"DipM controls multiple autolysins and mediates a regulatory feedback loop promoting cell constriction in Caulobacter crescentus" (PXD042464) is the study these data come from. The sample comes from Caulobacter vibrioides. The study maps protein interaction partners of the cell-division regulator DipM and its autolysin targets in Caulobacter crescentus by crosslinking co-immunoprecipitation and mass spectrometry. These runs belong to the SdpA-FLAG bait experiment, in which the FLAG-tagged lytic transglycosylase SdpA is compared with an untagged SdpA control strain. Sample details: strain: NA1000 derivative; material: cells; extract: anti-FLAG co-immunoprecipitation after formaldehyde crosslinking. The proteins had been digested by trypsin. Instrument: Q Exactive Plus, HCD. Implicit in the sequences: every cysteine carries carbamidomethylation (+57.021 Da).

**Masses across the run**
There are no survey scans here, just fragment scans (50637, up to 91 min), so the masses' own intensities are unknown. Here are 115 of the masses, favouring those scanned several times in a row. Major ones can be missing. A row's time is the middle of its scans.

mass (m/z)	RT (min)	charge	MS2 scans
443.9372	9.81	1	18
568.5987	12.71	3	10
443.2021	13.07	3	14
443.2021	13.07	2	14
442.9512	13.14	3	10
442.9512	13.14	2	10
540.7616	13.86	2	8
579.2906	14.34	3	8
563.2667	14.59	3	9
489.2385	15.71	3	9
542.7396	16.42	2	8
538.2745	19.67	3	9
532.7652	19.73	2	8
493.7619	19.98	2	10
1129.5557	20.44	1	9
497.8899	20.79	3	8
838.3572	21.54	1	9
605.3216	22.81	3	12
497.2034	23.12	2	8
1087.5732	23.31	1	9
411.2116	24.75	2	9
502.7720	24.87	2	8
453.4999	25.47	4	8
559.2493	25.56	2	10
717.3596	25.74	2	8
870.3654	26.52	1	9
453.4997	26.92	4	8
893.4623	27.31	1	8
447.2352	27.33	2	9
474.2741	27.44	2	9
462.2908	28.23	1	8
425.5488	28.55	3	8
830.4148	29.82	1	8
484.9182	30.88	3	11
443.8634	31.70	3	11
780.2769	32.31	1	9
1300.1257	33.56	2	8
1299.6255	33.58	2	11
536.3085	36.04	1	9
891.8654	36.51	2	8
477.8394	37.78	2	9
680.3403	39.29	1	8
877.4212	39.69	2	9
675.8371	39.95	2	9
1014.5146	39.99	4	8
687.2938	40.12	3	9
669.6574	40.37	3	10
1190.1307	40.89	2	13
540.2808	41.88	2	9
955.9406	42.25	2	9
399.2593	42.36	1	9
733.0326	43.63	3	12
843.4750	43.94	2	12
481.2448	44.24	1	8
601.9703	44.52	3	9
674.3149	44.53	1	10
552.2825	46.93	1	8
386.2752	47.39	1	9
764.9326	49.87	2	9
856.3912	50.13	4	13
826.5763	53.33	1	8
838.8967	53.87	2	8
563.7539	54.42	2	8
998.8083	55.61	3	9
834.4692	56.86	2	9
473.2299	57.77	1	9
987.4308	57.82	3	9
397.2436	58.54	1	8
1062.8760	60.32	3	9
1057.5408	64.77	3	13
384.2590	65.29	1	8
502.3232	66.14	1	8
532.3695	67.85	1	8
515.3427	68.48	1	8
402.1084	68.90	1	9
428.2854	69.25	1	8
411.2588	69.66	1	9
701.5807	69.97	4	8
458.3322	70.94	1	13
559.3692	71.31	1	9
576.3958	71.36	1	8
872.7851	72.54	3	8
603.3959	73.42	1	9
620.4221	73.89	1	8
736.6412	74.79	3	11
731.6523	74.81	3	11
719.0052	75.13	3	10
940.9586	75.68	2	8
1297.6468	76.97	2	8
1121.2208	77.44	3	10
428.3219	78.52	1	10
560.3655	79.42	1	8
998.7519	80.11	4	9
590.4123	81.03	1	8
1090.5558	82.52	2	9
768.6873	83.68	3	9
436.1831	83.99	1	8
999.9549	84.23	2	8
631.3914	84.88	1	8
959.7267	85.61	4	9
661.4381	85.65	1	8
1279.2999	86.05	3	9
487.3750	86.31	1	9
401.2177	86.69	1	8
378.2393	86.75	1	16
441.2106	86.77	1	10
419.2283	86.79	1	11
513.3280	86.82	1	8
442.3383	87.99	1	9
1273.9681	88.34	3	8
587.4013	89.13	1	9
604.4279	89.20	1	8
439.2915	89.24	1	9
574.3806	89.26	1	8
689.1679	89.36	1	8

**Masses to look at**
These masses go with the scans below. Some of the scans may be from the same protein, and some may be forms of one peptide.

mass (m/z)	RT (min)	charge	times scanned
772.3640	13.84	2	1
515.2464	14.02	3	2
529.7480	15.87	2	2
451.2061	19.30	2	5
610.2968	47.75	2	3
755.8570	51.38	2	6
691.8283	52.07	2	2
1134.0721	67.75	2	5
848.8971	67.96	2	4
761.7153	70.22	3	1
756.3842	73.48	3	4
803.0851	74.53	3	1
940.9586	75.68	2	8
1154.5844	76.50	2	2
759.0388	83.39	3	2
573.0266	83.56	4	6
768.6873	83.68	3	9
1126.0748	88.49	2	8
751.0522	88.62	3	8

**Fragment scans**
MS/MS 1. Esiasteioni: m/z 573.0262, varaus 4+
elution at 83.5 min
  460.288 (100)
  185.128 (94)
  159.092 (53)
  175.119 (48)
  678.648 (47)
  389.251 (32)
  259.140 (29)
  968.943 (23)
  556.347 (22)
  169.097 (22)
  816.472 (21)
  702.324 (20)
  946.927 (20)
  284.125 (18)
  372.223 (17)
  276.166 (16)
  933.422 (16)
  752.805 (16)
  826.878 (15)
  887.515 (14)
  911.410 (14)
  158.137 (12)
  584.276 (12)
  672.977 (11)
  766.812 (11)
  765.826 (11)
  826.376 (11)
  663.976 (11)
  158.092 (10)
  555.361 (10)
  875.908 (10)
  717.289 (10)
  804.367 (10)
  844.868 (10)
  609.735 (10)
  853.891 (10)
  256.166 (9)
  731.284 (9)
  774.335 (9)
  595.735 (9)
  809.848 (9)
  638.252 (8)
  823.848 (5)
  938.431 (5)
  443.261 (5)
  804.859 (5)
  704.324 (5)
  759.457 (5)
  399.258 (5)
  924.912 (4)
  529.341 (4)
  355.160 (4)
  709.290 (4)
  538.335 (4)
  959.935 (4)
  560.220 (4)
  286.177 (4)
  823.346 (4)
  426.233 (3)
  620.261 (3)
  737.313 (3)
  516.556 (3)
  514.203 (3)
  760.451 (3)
Peaks accounted for:
* 175.119 = y1
* 276.166 = y2
* 389.251 = y3
* 460.288 = y4
* 759.457 = y6
* 816.472 = y7
* 887.515 = y8
* 826.376 = y14^2
* 875.908 = y15^2
* 933.422 = y16^2
* 968.943 = y17^2
* 185.128 = b2
* 256.166 = b3
* 158.092 = y1-17
* 259.140 = y2-17
* 372.223 = y3-17
* 443.261 = y4-17
* 555.361 = y5-18
* 556.347 = y5-17
* 924.912 = y16-17^2
* 959.935 = y17-18^2
* 169.097 = int. AP
* 284.125 = int. PAD
* 286.177 = int. ALT
* 355.160 = int. APAD
* 399.258 = int. IALT
* 159.092 = Imm-W
* 826.878 = y14^2 iso1
Proposed sequence: ALAPADVAESEFYAGWIALTR and a calcium ion in place of two protons (+37.947 Da), position not fixed by the fragments
Posterior probability: 0.90
Lower-ranked matches: none
Protein: Soluble lytic murein transglycosylase SdpA (sdpA, A0A0H3C7P1)

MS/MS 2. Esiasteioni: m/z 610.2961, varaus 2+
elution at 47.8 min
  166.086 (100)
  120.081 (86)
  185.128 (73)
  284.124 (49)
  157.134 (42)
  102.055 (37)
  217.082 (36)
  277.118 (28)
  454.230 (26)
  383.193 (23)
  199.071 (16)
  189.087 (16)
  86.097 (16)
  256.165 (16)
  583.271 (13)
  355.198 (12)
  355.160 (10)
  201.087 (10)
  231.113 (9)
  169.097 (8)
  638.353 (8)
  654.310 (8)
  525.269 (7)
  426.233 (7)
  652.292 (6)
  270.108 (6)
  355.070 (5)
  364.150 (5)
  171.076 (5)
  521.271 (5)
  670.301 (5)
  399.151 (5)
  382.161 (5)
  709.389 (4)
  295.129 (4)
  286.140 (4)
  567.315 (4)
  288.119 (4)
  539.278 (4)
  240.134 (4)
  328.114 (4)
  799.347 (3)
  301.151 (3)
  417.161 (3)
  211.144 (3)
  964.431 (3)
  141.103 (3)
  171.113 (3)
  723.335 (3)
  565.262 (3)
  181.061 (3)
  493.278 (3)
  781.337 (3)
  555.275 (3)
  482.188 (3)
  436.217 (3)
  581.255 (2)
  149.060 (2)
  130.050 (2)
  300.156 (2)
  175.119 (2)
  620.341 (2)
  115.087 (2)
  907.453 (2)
Peaks accounted for:
* 166.086 = y1
* 295.129 = y2
* 382.161 = y3
* 964.431 = y9
* 185.128 = b2
* 256.165 = b3
* 539.278 = b6
* 638.353 = b7
* 709.389 = b8
* 277.118 = y2-18
* 364.150 = y3-18
* 521.271 = b6-18
* 620.341 = b7-18
* 907.453 = b10-18
* 157.134 = a2
* 141.103 = int. AP-28
* 169.097 = int. AP
* 171.113 = int. VA
* 189.087 = int. ES-28
* 199.071 = int. ES-18
* 201.087 = int. AE
* 217.082 = int. ES
* 240.134 = int. APA
* 270.108 = int. AES-18
* 284.124 = int. PAD
* 286.140 = int. ADV
* 288.119 = int. AES
* 300.156 = int. VAE
* 355.160 = int. APAD
* 383.193 = int. PADV
* 417.161 = int. AESE
* 454.230 = int. PADVA
* 583.271 = int. PADVAE
* 86.097 = Imm-L/I
* 102.055 = Imm-E
* 120.081 = Imm-F
Proposed sequence: ALAPADVAESEF
Posterior probability: 0.99
Lower-ranked matches: none
Protein: Soluble lytic murein transglycosylase SdpA (sdpA, A0A0H3C7P1)

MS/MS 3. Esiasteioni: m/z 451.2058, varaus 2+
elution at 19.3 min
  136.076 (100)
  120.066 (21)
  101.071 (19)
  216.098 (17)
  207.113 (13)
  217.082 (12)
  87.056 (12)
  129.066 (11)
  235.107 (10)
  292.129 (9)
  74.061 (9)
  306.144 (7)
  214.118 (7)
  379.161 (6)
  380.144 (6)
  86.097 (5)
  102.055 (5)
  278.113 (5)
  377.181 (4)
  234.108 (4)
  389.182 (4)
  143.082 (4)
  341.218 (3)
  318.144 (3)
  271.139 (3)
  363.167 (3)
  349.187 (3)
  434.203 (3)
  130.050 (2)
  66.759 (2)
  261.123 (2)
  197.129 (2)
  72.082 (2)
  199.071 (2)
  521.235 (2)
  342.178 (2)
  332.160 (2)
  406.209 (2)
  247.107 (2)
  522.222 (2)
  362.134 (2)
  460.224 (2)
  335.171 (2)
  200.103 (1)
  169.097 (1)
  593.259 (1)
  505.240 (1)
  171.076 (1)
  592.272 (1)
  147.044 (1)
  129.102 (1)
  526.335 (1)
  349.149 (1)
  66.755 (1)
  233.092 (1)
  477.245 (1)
Peaks accounted for:
* 120.066 = y1
* 234.108 = y2
* 129.066 = b2
* 292.129 = b3
* 363.167 = b4
* 434.203 = b5
* 505.240 = b6
* 102.055 = y1-18
* 216.098 = y2-18
* 217.082 = y2-17
* 379.161 = y3-18
* 380.144 = y3-17
* 521.235 = y5-18
* 522.222 = y5-17
* 592.272 = y6-18
* 593.259 = y6-17
* 101.071 = a2
* 335.171 = a4
* 406.209 = a5
* 477.245 = a6
* 143.082 = int. AA
* 207.113 = int. AY-28
* 214.118 = int. AAA
* 235.107 = int. AY
* 278.113 = int. YN
* 306.144 = int. AYA
* 349.149 = int. AYN
* 377.181 = int. AYAA
* 74.061 = Imm-T
* 87.056 = Imm-N
* 136.076 = Imm-Y
Proposed sequence: GAYAAAYNT
Posterior probability: 0.99
Lower-ranked matches: none
Protein: Soluble lytic murein transglycosylase SdpA (sdpA, A0A0H3C7P1)

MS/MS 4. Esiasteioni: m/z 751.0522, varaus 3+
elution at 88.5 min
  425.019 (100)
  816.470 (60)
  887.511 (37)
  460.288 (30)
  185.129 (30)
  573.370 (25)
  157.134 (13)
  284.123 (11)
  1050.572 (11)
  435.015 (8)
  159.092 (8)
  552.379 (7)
Relative to scan 1, the neutral mass is about 37.94 Da lighter. Shared peaks include scan 1's b2, y4, y7 and y8.
Peaks accounted for:
* 460.288 = y4
* 573.370 = y5
* 816.470 = y7
* 887.511 = y8
* 1050.572 = y9
* 185.129 = b2
* 157.134 = a2
* 284.123 = int. PAD
* 159.092 = Imm-W
Proposed sequence: ALAPADVAESEFYAGWIALTR
Posterior probability: 0.90
Lower-ranked matches: none
Protein: Soluble lytic murein transglycosylase SdpA (sdpA, A0A0H3C7P1)

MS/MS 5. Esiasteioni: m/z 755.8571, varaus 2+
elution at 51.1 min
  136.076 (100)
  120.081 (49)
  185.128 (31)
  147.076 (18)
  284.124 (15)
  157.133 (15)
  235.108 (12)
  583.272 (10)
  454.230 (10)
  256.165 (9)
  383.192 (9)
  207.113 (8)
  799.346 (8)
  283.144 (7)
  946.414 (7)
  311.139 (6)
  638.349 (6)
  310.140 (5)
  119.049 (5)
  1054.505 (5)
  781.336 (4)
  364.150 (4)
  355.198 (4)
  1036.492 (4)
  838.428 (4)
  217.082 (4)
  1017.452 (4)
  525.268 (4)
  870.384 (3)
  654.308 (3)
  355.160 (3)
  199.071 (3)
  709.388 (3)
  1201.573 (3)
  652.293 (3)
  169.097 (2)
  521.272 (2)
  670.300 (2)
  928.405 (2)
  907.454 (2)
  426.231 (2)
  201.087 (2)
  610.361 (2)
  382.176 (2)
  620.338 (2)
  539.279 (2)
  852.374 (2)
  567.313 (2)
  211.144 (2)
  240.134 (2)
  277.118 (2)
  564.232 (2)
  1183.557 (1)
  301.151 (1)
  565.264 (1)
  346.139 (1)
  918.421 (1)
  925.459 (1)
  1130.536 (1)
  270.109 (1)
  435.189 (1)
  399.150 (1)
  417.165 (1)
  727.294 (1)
Compared with scan 2, this peptide measures about 291.12 Da heavier. Shared peaks include that scan's b2, b3, b6, b7 and b8.
Peaks accounted for:
* 147.076 = y2
* 310.140 = y3
* 185.128 = b2
* 256.165 = b3
* 539.279 = b6
* 638.349 = b7
* 709.388 = b8
* 838.428 = b9
* 925.459 = b10
* 1054.505 = b11
* 1201.573 = b12
* 521.272 = b6-18
* 620.338 = b7-18
* 907.454 = b10-18
* 1036.492 = b11-18
* 1183.557 = b12-18
* 157.133 = a2
* 169.097 = int. AP
* 199.071 = int. ES-18
* 201.087 = int. AE
* 207.113 = int. YA-28
* 217.082 = int. ES
* 235.108 = int. YA
* 240.134 = int. APA
* 277.118 = int. EF
* 283.144 = int. FY-28
* 284.124 = int. PAD
* 311.139 = int. FY
* 346.139 = int. SEF-18
* 355.160 = int. APAD
* 364.150 = int. SEF
* 382.176 = int. FYA
* 383.192 = int. PADV
* 417.165 = int. AESE
* 454.230 = int. PADVA
* 583.272 = int. PADVAE
* 120.081 = Imm-F
* 136.076 = Imm-Y
Proposed sequence: ALAPADVAESEFYAG
Posterior probability: 0.99
Lower-ranked matches: none
Protein: Soluble lytic murein transglycosylase SdpA (sdpA, A0A0H3C7P1)

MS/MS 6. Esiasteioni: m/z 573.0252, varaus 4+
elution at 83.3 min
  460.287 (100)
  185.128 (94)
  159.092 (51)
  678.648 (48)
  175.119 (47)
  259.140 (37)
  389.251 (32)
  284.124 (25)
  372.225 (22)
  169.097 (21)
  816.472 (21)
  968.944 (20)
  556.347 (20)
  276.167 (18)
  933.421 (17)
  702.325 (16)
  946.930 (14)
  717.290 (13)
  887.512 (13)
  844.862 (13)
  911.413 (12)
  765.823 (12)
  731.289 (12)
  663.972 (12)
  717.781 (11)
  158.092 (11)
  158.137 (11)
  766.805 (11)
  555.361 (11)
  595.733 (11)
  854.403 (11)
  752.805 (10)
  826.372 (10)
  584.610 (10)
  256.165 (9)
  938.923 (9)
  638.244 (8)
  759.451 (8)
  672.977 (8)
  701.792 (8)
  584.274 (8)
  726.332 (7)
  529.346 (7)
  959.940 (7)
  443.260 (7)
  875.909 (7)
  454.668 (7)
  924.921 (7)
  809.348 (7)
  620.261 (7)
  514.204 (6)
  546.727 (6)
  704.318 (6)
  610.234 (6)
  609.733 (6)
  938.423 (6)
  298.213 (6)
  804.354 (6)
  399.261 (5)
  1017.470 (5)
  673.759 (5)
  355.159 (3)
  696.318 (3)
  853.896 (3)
Same precursor as scan 1 and at about the same time. A modification may sit on another residue here, which would move the fragments between the two sites. The peaks in common include scan 1's y4, y6, y7, y8, y14^2, y15^2, y16^2 and y17^2.
Peaks accounted for:
* 175.119 = y1
* 276.167 = y2
* 389.251 = y3
* 460.287 = y4
* 759.451 = y6
* 816.472 = y7
* 887.512 = y8
* 726.332 = y12^2
* 826.372 = y14^2
* 875.909 = y15^2
* 933.421 = y16^2
* 968.944 = y17^2
* 1017.470 = y18^2
* 185.128 = b2
* 256.165 = b3
* 158.092 = y1-17
* 259.140 = y2-17
* 372.225 = y3-17
* 443.260 = y4-17
* 555.361 = y5-18
* 556.347 = y5-17
* 959.940 = y17-18^2
* 169.097 = int. AP
* 284.124 = int. PAD
* 298.213 = int. IAL
* 355.159 = int. APAD
* 399.261 = int. IALT
* 159.092 = Imm-W
Proposed sequence: ALAPADVAESEFYAGWIALTR + a calcium ion in place of two protons (+37.947 Da) (site open)
Posterior probability: 0.90
Lower-ranked matches: none
Protein: Soluble lytic murein transglycosylase SdpA (sdpA, A0A0H3C7P1)

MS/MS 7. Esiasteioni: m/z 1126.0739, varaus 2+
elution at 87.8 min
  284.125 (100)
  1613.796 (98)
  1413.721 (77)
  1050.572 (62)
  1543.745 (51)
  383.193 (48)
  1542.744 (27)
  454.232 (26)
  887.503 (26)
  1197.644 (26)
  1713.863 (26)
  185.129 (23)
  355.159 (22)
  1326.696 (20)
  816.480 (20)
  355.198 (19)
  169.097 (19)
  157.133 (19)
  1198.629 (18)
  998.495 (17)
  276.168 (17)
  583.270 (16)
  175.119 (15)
The same neutral mass as scan 4, in a different charge state. Recurring here: scan 4's b2, y7, y8 and y9.
Peaks accounted for:
* 175.119 = y1
* 276.168 = y2
* 816.480 = y7
* 887.503 = y8
* 1050.572 = y9
* 1197.644 = y10
* 1326.696 = y11
* 1413.721 = y12
* 1542.744 = y13
* 1613.796 = y14
* 998.495 = y18^2
* 185.129 = b2
* 157.133 = a2
* 169.097 = int. AP
* 284.125 = int. PAD
* 355.159 = int. APAD
* 383.193 = int. PADV
* 454.232 = int. PADVA
* 583.270 = int. PADVAE
Proposed sequence: ALAPADVAESEFYAGWIALTR
Posterior probability: 0.99
Lower-ranked matches: none
Protein: Soluble lytic murein transglycosylase SdpA (sdpA, A0A0H3C7P1)

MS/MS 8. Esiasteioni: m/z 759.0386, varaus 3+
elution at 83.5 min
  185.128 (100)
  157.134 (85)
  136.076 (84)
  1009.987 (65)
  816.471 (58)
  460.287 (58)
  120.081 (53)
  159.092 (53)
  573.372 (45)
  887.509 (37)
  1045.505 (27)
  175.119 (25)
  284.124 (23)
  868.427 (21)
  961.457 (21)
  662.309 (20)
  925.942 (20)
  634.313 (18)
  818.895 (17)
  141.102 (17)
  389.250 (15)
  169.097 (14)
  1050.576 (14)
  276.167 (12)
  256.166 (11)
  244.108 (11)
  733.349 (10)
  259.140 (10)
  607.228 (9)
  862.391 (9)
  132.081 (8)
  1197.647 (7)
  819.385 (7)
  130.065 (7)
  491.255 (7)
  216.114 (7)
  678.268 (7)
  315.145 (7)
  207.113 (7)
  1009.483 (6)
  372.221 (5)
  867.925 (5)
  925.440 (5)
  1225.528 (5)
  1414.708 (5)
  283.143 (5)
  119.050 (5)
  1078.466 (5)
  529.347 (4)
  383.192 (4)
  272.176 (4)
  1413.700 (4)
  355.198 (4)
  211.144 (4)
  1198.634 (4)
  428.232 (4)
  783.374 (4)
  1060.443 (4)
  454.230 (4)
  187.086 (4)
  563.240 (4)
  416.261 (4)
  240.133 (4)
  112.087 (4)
Relative to scan 4, the neutral mass is about 23.96 Da heavier. Recurring here: scan 4's b2, y4, y5, y7, y8 and y9.
Peaks accounted for:
* 175.119 = y1
* 276.167 = y2
* 389.250 = y3
* 460.287 = y4
* 573.372 = y5
* 816.471 = y7
* 887.509 = y8
* 1050.576 = y9
* 1197.647 = y10
* 185.128 = b2
* 256.166 = b3
* 563.240 = b6
* 662.309 = b7
* 733.349 = b8
* 862.391 = b9
* 1078.466 = b11
* 1225.528 = b12
* 259.140 = y2-17
* 372.221 = y3-17
* 1060.443 = b11-18
* 157.134 = a2
* 634.313 = a7
* 141.102 = int. AP-28
* 169.097 = int. AP
* 216.114 = int. GW-28
* 240.133 = int. APA
* 244.108 = int. GW
* 315.145 = int. AGW
* 428.232 = int. AGWI
* 607.228 = int. PAD(al)VAE
* 112.087 = Imm-R-17
* 120.081 = Imm-F
* 136.076 = Imm-Y
* 159.092 = Imm-W
Proposed sequence: ALAPADVAESEFYAGWIALTR and an aluminium ion in place of three protons (+23.958 Da), position not fixed by the fragments
Posterior probability: 0.90
Lower-ranked matches: none
Protein: Soluble lytic murein transglycosylase SdpA (sdpA, A0A0H3C7P1)

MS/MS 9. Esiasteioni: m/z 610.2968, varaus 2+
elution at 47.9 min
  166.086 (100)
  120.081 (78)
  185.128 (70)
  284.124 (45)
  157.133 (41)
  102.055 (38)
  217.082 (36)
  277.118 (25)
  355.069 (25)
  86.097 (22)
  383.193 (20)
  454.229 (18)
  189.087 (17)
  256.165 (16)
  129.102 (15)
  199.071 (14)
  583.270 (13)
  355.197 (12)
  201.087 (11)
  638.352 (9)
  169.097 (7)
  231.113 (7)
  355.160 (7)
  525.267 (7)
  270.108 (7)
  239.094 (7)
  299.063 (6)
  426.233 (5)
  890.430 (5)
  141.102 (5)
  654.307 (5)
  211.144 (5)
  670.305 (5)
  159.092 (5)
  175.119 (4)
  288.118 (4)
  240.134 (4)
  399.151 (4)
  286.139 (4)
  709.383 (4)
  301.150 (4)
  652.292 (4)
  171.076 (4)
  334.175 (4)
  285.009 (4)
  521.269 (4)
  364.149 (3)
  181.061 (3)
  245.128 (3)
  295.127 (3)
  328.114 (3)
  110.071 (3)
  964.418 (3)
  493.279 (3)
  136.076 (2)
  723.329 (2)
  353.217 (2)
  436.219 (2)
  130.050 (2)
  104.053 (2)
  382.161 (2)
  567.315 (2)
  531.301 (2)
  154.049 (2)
Same precursor as scan 2 and at about the same time. The peaks in common include scan 2's b2, b3, b7, b8, y1, y2, y3 and y9.
Peaks accounted for:
* 166.086 = y1
* 295.127 = y2
* 382.161 = y3
* 964.418 = y9
* 185.128 = b2
* 256.165 = b3
* 353.217 = b4
* 638.352 = b7
* 709.383 = b8
* 277.118 = y2-18
* 364.149 = y3-18
* 521.269 = b6-18
* 157.133 = a2
* 141.102 = int. AP-28
* 169.097 = int. AP
* 189.087 = int. ES-28
* 199.071 = int. ES-18
* 201.087 = int. AE
* 217.082 = int. ES
* 240.134 = int. APA
* 270.108 = int. AES-18
* 284.124 = int. PAD
* 286.139 = int. ADV
* 288.118 = int. AES
* 355.160 = int. APAD
* 383.193 = int. PADV
* 454.229 = int. PADVA
* 583.270 = int. PADVAE
* 86.097 = Imm-L/I
* 102.055 = Imm-E
* 120.081 = Imm-F
Proposed sequence: ALAPADVAESEF
Posterior probability: 0.99
Lower-ranked matches: none
Protein: Soluble lytic murein transglycosylase SdpA (sdpA, A0A0H3C7P1)

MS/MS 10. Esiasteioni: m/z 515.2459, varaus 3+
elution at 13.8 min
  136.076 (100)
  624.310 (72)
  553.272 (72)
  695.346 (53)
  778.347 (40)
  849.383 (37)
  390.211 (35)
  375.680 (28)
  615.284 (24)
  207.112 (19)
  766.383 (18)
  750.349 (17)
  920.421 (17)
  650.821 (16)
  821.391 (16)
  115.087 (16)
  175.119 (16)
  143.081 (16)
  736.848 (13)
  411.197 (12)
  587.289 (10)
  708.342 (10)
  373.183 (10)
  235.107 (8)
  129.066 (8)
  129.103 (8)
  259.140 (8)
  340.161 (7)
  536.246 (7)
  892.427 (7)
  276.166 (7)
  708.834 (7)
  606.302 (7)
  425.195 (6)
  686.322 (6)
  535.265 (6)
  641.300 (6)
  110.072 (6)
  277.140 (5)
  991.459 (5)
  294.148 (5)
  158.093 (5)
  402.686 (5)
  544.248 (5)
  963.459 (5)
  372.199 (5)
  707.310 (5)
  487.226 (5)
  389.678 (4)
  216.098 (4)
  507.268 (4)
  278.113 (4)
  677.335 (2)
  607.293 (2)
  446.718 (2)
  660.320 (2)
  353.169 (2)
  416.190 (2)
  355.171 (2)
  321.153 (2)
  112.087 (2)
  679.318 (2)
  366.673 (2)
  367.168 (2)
Peaks accounted for:
* 175.119 = y1
* 276.166 = y2
* 390.211 = y3
* 553.272 = y4
* 277.140 = y4^2
* 624.310 = y5
* 695.346 = y6
* 766.383 = y7
* 650.821 = y12^2
* 708.342 = y13^2
* 736.848 = y14^2
* 129.066 = b2
* 487.226 = b5
* 544.248 = b6
* 615.284 = b7
* 778.347 = b8
* 389.678 = b8^2
* 849.383 = b9
* 425.195 = b9^2
* 920.421 = b10
* 991.459 = b11
* 158.093 = y1-17
* 259.140 = y2-17
* 372.199 = y3-18
* 373.183 = y3-17
* 535.265 = y4-18
* 536.246 = y4-17
* 606.302 = y5-18
* 677.335 = y6-18
* 416.190 = b9-18^2
* 216.098 = a3
* 587.289 = a7
* 750.349 = a8
* 821.391 = a9
* 892.427 = a10
* 963.459 = a11
* 115.087 = int. AA-28
* 143.081 = int. AA
* 207.112 = int. AY-28
* 235.107 = int. AY
* 278.113 = int. YN
* 112.087 = Imm-R-17
* 136.076 = Imm-Y
Proposed sequence: AGDSRGAYAAAYNTR
Posterior probability: 0.99
Lower-ranked matches: none
Protein: Soluble lytic murein transglycosylase SdpA (sdpA, A0A0H3C7P1)

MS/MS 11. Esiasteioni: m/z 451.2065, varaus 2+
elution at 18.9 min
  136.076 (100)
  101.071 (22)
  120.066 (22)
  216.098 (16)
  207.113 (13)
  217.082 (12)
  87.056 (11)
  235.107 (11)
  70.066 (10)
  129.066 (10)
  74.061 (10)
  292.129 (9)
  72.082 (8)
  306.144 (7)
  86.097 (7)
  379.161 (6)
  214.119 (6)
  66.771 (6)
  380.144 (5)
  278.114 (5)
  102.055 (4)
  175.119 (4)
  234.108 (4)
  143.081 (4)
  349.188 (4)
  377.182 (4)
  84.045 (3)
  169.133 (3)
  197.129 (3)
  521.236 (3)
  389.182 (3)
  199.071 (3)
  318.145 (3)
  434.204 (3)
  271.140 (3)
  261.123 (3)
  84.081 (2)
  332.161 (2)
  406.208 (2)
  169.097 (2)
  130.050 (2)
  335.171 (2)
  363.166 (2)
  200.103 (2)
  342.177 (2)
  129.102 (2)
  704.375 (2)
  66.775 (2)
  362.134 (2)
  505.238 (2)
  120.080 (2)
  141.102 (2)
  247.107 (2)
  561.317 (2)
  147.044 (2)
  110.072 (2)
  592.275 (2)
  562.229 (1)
The same precursor as scan 3 and at about the same time. Recurring here: that scan's b2, b3, b4, b5, b6, y1 and y2.
Peaks accounted for:
* 120.066 = y1
* 234.108 = y2
* 129.066 = b2
* 292.129 = b3
* 363.166 = b4
* 434.204 = b5
* 505.238 = b6
* 102.055 = y1-18
* 216.098 = y2-18
* 217.082 = y2-17
* 379.161 = y3-18
* 380.144 = y3-17
* 521.236 = y5-18
* 592.275 = y6-18
* 101.071 = a2
* 335.171 = a4
* 406.208 = a5
* 143.081 = int. AA
* 207.113 = int. AY-28
* 214.119 = int. AAA
* 235.107 = int. AY
* 278.114 = int. YN
* 306.144 = int. AYA
* 377.182 = int. AYAA
* 74.061 = Imm-T
* 87.056 = Imm-N
* 136.076 = Imm-Y
Proposed sequence: GAYAAAYNT
Posterior probability: 0.99
Lower-ranked matches: none
Protein: Soluble lytic murein transglycosylase SdpA (sdpA, A0A0H3C7P1)

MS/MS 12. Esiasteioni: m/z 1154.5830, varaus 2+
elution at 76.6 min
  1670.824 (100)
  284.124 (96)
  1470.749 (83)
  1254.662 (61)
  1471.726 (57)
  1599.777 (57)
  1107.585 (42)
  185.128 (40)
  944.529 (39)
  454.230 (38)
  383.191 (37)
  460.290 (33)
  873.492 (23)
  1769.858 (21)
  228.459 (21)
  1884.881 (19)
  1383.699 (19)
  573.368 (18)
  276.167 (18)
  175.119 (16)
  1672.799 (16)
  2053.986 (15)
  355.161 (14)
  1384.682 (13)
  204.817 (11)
Peaks accounted for: no assignments
Proposed sequence: unidentified

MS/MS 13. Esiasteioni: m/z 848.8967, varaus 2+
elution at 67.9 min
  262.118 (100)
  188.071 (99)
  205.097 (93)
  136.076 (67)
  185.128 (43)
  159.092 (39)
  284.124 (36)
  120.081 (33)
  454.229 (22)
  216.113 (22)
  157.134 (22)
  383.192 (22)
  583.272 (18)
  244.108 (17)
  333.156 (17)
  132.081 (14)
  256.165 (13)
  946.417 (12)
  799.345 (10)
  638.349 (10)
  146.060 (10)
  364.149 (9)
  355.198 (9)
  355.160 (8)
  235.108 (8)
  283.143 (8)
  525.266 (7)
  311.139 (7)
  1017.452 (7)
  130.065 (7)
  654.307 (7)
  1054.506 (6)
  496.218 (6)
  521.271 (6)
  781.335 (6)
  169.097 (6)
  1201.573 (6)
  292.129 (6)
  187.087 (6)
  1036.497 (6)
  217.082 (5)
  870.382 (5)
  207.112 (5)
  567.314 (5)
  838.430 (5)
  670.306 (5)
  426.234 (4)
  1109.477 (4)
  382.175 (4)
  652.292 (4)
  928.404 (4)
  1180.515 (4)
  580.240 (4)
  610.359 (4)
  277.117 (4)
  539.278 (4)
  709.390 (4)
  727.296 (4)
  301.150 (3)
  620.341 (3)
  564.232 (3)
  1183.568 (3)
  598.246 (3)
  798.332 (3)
Against scan 5, this peptide measures about 186.08 Da heavier. Recurring here: scan 5's b2, b3, b6, b7, b8, b9, b11 and b12. Moved by the same mass: scan 5's y2 to 333.156 (y3 here), y3 to 496.218 (y4 here).
Peaks accounted for:
* 205.097 = y1
* 262.118 = y2
* 333.156 = y3
* 496.218 = y4
* 185.128 = b2
* 256.165 = b3
* 539.278 = b6
* 638.349 = b7
* 709.390 = b8
* 838.430 = b9
* 1054.506 = b11
* 1201.573 = b12
* 187.087 = y1-18
* 244.108 = y2-18
* 521.271 = b6-18
* 620.341 = b7-18
* 1036.497 = b11-18
* 1183.568 = b12-18
* 157.134 = a2
* 610.359 = a7
* 169.097 = int. AP
* 207.112 = int. YA-28
* 217.082 = int. ES
* 235.108 = int. YA
* 277.117 = int. EF
* 283.143 = int. FY-28
* 284.124 = int. PAD
* 292.129 = int. YAG
* 311.139 = int. FY
* 355.160 = int. APAD
* 364.149 = int. SEF
* 382.175 = int. FYA
* 383.192 = int. PADV
* 454.229 = int. PADVA
* 583.272 = int. PADVAE
* 120.081 = Imm-F
* 136.076 = Imm-Y
* 159.092 = Imm-W
Proposed sequence: ALAPADVAESEFYAGW
Posterior probability: 0.99
Lower-ranked matches: none
Protein: Soluble lytic murein transglycosylase SdpA (sdpA, A0A0H3C7P1)

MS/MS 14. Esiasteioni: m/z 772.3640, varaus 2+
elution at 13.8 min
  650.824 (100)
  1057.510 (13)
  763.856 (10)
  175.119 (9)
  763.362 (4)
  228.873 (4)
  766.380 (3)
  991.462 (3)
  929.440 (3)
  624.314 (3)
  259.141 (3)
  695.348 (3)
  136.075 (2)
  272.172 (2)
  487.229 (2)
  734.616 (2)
The same neutral mass as scan 10, at another charge and at about the same time. The peaks in common include that scan's b5, b11, y1, y5, y6, y7 and y12^2.
Peaks accounted for:
* 175.119 = y1
* 624.314 = y5
* 695.348 = y6
* 766.380 = y7
* 929.440 = y8
* 1057.510 = y10
* 650.824 = y12^2
* 487.229 = b5
* 991.462 = b11
* 259.141 = y2-17
* 763.362 = p-18^2
* 763.856 = p-17^2
* 136.075 = Imm-Y
Proposed sequence: AGDSRGAYAAAYNTR
Posterior probability: 0.99
Lower-ranked matches: none
Protein: Soluble lytic murein transglycosylase SdpA (sdpA, A0A0H3C7P1)

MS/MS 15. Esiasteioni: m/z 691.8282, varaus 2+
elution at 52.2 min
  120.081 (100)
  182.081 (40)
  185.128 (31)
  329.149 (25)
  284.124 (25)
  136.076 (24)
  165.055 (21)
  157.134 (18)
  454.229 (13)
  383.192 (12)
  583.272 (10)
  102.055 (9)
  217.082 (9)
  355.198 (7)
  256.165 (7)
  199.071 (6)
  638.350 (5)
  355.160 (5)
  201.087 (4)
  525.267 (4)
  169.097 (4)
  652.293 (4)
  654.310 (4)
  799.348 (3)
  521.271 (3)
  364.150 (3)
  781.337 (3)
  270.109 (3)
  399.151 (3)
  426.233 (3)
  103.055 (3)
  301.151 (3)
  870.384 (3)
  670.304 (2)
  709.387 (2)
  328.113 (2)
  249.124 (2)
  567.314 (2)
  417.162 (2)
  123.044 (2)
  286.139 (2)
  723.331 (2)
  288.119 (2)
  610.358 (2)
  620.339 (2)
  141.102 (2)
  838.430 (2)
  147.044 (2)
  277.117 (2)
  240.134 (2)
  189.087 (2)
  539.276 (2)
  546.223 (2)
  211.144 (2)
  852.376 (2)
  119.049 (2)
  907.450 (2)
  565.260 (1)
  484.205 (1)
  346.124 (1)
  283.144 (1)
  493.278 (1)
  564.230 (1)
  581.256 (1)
Against scan 5, this peptide measures about 128.06 Da lighter. Recurring here: scan 5's b2, b3, b6, b7, b8 and b9. Moved by the same mass: that scan's y3 to 182.081 (y1 here).
Peaks accounted for:
* 182.081 = y1
* 329.149 = y2
* 185.128 = b2
* 256.165 = b3
* 539.276 = b6
* 638.350 = b7
* 709.387 = b8
* 838.430 = b9
* 521.271 = b6-18
* 620.339 = b7-18
* 907.450 = b10-18
* 157.134 = a2
* 610.358 = a7
* 141.102 = int. AP-28
* 169.097 = int. AP
* 189.087 = int. ES-28
* 199.071 = int. ES-18
* 201.087 = int. AE
* 217.082 = int. ES
* 240.134 = int. APA
* 249.124 = int. EF-28
* 270.109 = int. AES-18
* 277.117 = int. EF
* 284.124 = int. PAD
* 286.139 = int. ADV
* 288.119 = int. AES
* 328.113 = int. ESE-18
* 346.124 = int. ESE
* 355.160 = int. APAD
* 364.150 = int. SEF
* 383.192 = int. PADV
* 417.162 = int. AESE
* 454.229 = int. PADVA
* 583.272 = int. PADVAE
* 102.055 = Imm-E
* 120.081 = Imm-F
* 136.076 = Imm-Y
Proposed sequence: ALAPADVAESEFY
Posterior probability: 0.99
Lower-ranked matches: none
Protein: Soluble lytic murein transglycosylase SdpA (sdpA, A0A0H3C7P1)

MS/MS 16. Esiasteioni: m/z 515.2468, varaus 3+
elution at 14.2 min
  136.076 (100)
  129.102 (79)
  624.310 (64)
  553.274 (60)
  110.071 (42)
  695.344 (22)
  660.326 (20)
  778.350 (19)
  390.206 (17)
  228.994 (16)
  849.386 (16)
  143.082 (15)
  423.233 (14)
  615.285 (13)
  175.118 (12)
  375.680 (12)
The same precursor as scan 10 and at about the same time. The peaks in common include that scan's b7, b8, b9, y1, y3, y4, y5 and y6.
Peaks accounted for:
* 175.118 = y1
* 390.206 = y3
* 553.274 = y4
* 624.310 = y5
* 695.344 = y6
* 615.285 = b7
* 778.350 = b8
* 849.386 = b9
* 143.082 = int. AA
* 136.076 = Imm-Y
Proposed sequence: AGDSRGAYAAAYNTR
Posterior probability: 0.99
Lower-ranked matches: none
Protein: Soluble lytic murein transglycosylase SdpA (sdpA, A0A0H3C7P1)

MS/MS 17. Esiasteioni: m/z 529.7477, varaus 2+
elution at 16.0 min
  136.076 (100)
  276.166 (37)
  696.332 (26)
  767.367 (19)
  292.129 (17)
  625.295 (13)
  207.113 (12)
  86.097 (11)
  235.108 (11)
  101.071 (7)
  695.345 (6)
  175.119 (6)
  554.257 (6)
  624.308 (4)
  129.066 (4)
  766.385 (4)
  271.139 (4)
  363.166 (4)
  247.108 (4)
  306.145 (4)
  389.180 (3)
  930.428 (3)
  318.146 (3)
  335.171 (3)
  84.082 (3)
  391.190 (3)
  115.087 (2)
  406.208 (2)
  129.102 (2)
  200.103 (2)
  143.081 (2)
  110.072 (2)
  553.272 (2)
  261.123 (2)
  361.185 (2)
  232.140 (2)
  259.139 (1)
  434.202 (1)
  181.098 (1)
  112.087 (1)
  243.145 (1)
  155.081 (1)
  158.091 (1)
Compared with scan 11, the neutral mass is about 157.08 Da heavier. Shared peaks include scan 11's b2, b3, b4 and b5. Moved by the same mass: scan 11's y2 to 391.190 (y3 here).
Peaks accounted for:
* 175.119 = y1
* 276.166 = y2
* 391.190 = y3
* 554.257 = y4
* 625.295 = y5
* 696.332 = y6
* 767.367 = y7
* 930.428 = y8
* 129.066 = b2
* 292.129 = b3
* 363.166 = b4
* 434.202 = b5
* 158.091 = y1-17
* 259.139 = y2-17
* 101.071 = a2
* 335.171 = a4
* 406.208 = a5
* 115.087 = int. AA-28
* 143.081 = int. AA
* 207.113 = int. AY-28
* 235.108 = int. AY
* 306.145 = int. AYA
* 112.087 = Imm-R-17
* 136.076 = Imm-Y
Proposed sequence: GAYAAAYN(deam)TR
Posterior probability: 0.99
Lower-ranked matches: none
Protein: Soluble lytic murein transglycosylase SdpA (sdpA, A0A0H3C7P1)

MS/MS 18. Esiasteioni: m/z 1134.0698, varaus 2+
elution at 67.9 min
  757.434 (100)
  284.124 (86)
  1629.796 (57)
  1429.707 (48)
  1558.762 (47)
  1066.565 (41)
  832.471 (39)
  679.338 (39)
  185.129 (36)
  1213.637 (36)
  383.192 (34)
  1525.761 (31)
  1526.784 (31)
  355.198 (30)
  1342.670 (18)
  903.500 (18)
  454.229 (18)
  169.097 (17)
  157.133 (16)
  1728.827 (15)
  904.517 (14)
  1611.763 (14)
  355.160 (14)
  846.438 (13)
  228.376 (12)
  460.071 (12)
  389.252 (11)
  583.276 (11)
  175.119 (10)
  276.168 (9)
Compared with scan 4, this peptide measures about 15.99 Da heavier. Shared peaks include scan 4's b2. Shifted by that mass: scan 4's y7 to 832.471, y8 to 903.500, y9 to 1066.565.
Peaks accounted for:
* 175.119 = y1
* 276.168 = y2
* 389.252 = y3
* 832.471 = y7
* 903.500 = y8
* 1066.565 = y9
* 1213.637 = y10
* 1342.670 = y11
* 1429.707 = y12
* 1558.762 = y13
* 1629.796 = y14
* 1728.827 = y15
* 185.129 = b2
* 757.434 = y6-18
* 1611.763 = y14-18
* 157.133 = a2
* 169.097 = int. AP
* 284.124 = int. PAD
* 355.160 = int. APAD
* 383.192 = int. PADV
* 454.229 = int. PADVA
* 583.276 = int. PADVAE
Proposed sequence: ALAPADVAESEFYAGW(ox)IALTR
Posterior probability: 0.70
Lower-ranked matches: none
Protein: Soluble lytic murein transglycosylase SdpA (sdpA, A0A0H3C7P1), if the peptide is right

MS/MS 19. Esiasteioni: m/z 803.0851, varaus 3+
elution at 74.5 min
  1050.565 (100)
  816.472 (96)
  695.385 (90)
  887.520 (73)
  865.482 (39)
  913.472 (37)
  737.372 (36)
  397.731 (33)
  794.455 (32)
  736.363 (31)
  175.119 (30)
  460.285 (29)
Compared with scan 4, the neutral mass is about 156.10 Da heavier. The peaks in common include scan 4's y4, y7, y8 and y9.
Peaks accounted for:
* 175.119 = y1
* 460.285 = y4
* 816.472 = y7
* 887.520 = y8
* 1050.565 = y9
* 695.385 = b7
* 794.455 = b8
* 397.731 = b8^2
* 865.482 = b9
Proposed sequence: RALAPADVAESEFYAGWIALTR
Posterior probability: 0.90
Lower-ranked matches: none
Protein: Soluble lytic murein transglycosylase SdpA (sdpA, A0A0H3C7P1)

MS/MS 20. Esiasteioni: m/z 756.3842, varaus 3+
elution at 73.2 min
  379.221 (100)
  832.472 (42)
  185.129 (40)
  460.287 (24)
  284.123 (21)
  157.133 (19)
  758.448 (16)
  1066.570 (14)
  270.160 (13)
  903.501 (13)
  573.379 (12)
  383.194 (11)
Peaks accounted for:
* 460.287 = y4
* 573.379 = y5
* 832.472 = y7
* 903.501 = y8
* 1066.570 = y9
* 185.129 = b2
* 379.221 = y6-18^2
* 157.133 = a2
* 284.123 = int. PAD
* 383.194 = int. PADV
Proposed sequence: ALAPADVAESEFYAGW(ox)IALTR
Posterior probability: 0.40
Lower-ranked matches: none
Protein: Soluble lytic murein transglycosylase SdpA (sdpA, A0A0H3C7P1), if the peptide is right

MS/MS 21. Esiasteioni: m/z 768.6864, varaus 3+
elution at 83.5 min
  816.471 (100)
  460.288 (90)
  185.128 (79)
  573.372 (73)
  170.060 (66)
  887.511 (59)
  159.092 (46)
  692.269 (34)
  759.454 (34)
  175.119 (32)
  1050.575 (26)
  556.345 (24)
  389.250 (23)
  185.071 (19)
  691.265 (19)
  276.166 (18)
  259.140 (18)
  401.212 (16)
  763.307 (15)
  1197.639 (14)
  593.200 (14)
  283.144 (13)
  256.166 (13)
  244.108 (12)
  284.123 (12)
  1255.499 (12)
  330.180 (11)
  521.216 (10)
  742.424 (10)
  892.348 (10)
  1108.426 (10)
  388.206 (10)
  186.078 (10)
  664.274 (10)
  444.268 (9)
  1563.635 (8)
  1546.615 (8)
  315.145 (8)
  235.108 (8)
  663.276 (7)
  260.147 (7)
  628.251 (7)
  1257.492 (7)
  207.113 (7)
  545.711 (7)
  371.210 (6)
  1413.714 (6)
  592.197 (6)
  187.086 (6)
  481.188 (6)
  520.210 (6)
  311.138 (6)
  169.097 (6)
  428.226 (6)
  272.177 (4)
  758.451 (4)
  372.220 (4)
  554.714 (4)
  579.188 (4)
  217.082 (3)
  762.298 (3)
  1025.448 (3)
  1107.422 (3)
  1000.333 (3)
Relative to scan 4, this peptide measures about 52.90 Da heavier. The peaks in common include scan 4's b2, y4, y5, y7, y8 and y9.
Peaks accounted for:
* 175.119 = y1
* 276.166 = y2
* 389.250 = y3
* 460.288 = y4
* 573.372 = y5
* 759.454 = y6
* 816.471 = y7
* 887.511 = y8
* 1050.575 = y9
* 1197.639 = y10
* 1413.714 = y12
* 185.128 = b2
* 256.166 = b3
* 592.197 = b6
* 691.265 = b7
* 762.298 = b8
* 1107.422 = b11
* 259.140 = y2-17
* 372.220 = y3-17
* 556.345 = y5-17
* 742.424 = y6-17
* 169.097 = int. AP
* 207.113 = int. YA-28
* 217.082 = int. ES
* 235.108 = int. YA
* 244.108 = int. GW
* 283.144 = int. FY-28
* 311.138 = int. FY
* 315.145 = int. AGW
* 371.210 = int. WIA
* 428.226 = int. AGWI
* 159.092 = Imm-W
Proposed sequence: ALAPADVAESEFYAGWIALTR with an iron(III) ion in place of three protons (+52.911 Da) (unlocalised)
Posterior probability: 0.90
Lower-ranked matches: none
Protein: Soluble lytic murein transglycosylase SdpA (sdpA, A0A0H3C7P1)

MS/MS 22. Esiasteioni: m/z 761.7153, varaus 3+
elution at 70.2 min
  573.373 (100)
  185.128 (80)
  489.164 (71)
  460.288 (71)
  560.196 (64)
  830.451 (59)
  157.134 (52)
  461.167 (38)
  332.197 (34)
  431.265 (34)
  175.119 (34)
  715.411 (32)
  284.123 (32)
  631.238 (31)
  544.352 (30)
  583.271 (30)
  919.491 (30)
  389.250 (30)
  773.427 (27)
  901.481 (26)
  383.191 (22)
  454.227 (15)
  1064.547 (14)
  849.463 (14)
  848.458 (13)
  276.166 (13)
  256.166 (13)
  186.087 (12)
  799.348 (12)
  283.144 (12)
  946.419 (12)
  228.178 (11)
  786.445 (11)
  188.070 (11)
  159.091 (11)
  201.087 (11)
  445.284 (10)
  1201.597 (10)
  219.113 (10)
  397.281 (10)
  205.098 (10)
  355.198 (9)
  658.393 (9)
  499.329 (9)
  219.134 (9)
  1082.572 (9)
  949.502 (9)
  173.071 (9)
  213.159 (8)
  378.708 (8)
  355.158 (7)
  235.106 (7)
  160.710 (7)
Relative to scan 4, this peptide measures about 31.99 Da heavier. Shared peaks include scan 4's b2, y4 and y5. Shifted by that mass: that scan's y7 to 848.458, y8 to 919.491, y9 to 1082.572.
Peaks accounted for:
* 175.119 = y1
* 276.166 = y2
* 389.250 = y3
* 460.288 = y4
* 573.373 = y5
* 848.458 = y7
* 919.491 = y8
* 1082.572 = y9
* 185.128 = b2
* 256.166 = b3
* 773.427 = y6-18
* 830.451 = y7-18
* 901.481 = y8-18
* 1064.547 = y9-18
* 157.134 = a2
* 201.087 = int. AE
* 235.106 = int. YA
* 284.123 = int. PAD
* 355.158 = int. APAD
* 383.191 = int. PADV
* 454.227 = int. PADVA
* 583.271 = int. PADVAE
* 159.091 = Imm-W
* 849.463 = y7 iso1
Proposed sequence: ALAPADVAESEFYAGW(diox)IALTR
Posterior probability: 0.90
Lower-ranked matches: none
Protein: Soluble lytic murein transglycosylase SdpA (sdpA, A0A0H3C7P1)

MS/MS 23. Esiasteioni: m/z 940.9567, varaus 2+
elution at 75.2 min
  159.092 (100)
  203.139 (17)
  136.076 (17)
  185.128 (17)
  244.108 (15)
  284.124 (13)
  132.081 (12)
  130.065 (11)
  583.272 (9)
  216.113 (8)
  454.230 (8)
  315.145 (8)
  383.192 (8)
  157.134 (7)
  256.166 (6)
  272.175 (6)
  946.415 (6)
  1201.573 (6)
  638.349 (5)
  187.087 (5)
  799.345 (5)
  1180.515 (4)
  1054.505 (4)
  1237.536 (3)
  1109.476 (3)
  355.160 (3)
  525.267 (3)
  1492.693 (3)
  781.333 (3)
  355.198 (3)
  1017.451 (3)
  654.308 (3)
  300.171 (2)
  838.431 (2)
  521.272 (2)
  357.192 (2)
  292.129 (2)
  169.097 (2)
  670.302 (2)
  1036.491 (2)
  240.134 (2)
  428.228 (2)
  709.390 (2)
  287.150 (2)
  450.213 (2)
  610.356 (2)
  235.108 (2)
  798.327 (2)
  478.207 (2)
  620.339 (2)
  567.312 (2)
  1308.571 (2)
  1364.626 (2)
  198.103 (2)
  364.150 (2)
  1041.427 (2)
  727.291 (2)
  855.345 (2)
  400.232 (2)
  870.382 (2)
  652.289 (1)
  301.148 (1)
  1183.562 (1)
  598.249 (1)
Against scan 13, this peptide measures about 184.12 Da heavier. Recurring here: that scan's b2, b3, b7, b8, b9, b11 and b12.
Peaks accounted for:
* 203.139 = y2
* 185.128 = b2
* 256.166 = b3
* 638.349 = b7
* 709.390 = b8
* 838.431 = b9
* 1054.505 = b11
* 1201.573 = b12
* 1364.626 = b13
* 1492.693 = b15
* 428.228 = y4-18
* 521.272 = b6-18
* 620.339 = b7-18
* 1036.491 = b11-18
* 1183.562 = b12-18
* 157.134 = a2
* 610.356 = a7
* 169.097 = int. AP
* 216.113 = int. GW-28
* 235.108 = int. YA
* 240.134 = int. APA
* 244.108 = int. GW
* 272.175 = int. WI-28
* 284.124 = int. PAD
* 292.129 = int. YAG
* 300.171 = int. WI
* 315.145 = int. AGW
* 355.160 = int. APAD
* 357.192 = int. GWI
* 364.150 = int. SEF
* 383.192 = int. PADV
* 454.230 = int. PADVA
* 478.207 = int. YAGW
* 583.272 = int. PADVAE
* 136.076 = Imm-Y
* 159.092 = Imm-W
Proposed sequence: ALAPADVAESEFYAGWIA
Posterior probability: 0.99
Lower-ranked matches: none
Protein: Soluble lytic murein transglycosylase SdpA (sdpA, A0A0H3C7P1)

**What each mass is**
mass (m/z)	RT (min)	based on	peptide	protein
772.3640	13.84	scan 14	AGDSRGAYAAAYNTR	sdpA
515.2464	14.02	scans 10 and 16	AGDSRGAYAAAYNTR	sdpA
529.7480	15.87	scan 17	GAYAAAYN(deam)TR	sdpA
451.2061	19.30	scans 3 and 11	GAYAAAYNT	sdpA
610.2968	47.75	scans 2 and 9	ALAPADVAESEF	sdpA
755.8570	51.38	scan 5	ALAPADVAESEFYAG	sdpA
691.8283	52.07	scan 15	ALAPADVAESEFY	sdpA
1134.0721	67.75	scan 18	ALAPADVAESEFYAGW(ox)IALTR (uncertain)	sdpA, if the peptide is right
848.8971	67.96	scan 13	ALAPADVAESEFYAGW	sdpA
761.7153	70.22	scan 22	ALAPADVAESEFYAGW(diox)IALTR	sdpA
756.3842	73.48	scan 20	ALAPADVAESEFYAGW(ox)IALTR (only a guess)	sdpA, if the peptide is right
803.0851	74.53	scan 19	RALAPADVAESEFYAGWIALTR	sdpA
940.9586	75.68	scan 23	ALAPADVAESEFYAGWIA	sdpA
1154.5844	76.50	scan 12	no label	-
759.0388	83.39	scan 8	ALAPADVAESEFYAGWIALTR plus an aluminium ion in place of three protons (+23.958 Da), site not determined	sdpA
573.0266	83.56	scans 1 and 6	ALAPADVAESEFYAGWIALTR with a calcium ion in place of two protons (+37.947 Da); the site is not settled	sdpA
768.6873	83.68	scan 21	ALAPADVAESEFYAGWIALTR with an iron(III) ion in place of three protons (+52.911 Da) (unlocalised)	sdpA
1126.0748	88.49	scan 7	ALAPADVAESEFYAGWIALTR	sdpA
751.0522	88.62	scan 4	ALAPADVAESEFYAGWIALTR	sdpA

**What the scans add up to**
- Scans 1, 2, 3, 4, 5, 6, 7, 8, 9, 10, 11, 13, 14, 15, 16, 17, 19, 21, 22 and 23: 10 peptides of Soluble lytic murein transglycosylase SdpA (sdpA, A0A0H3C7P1). These scans cover residues 317-352 of its 699 residues. Scans 18 and 20 may belong here too.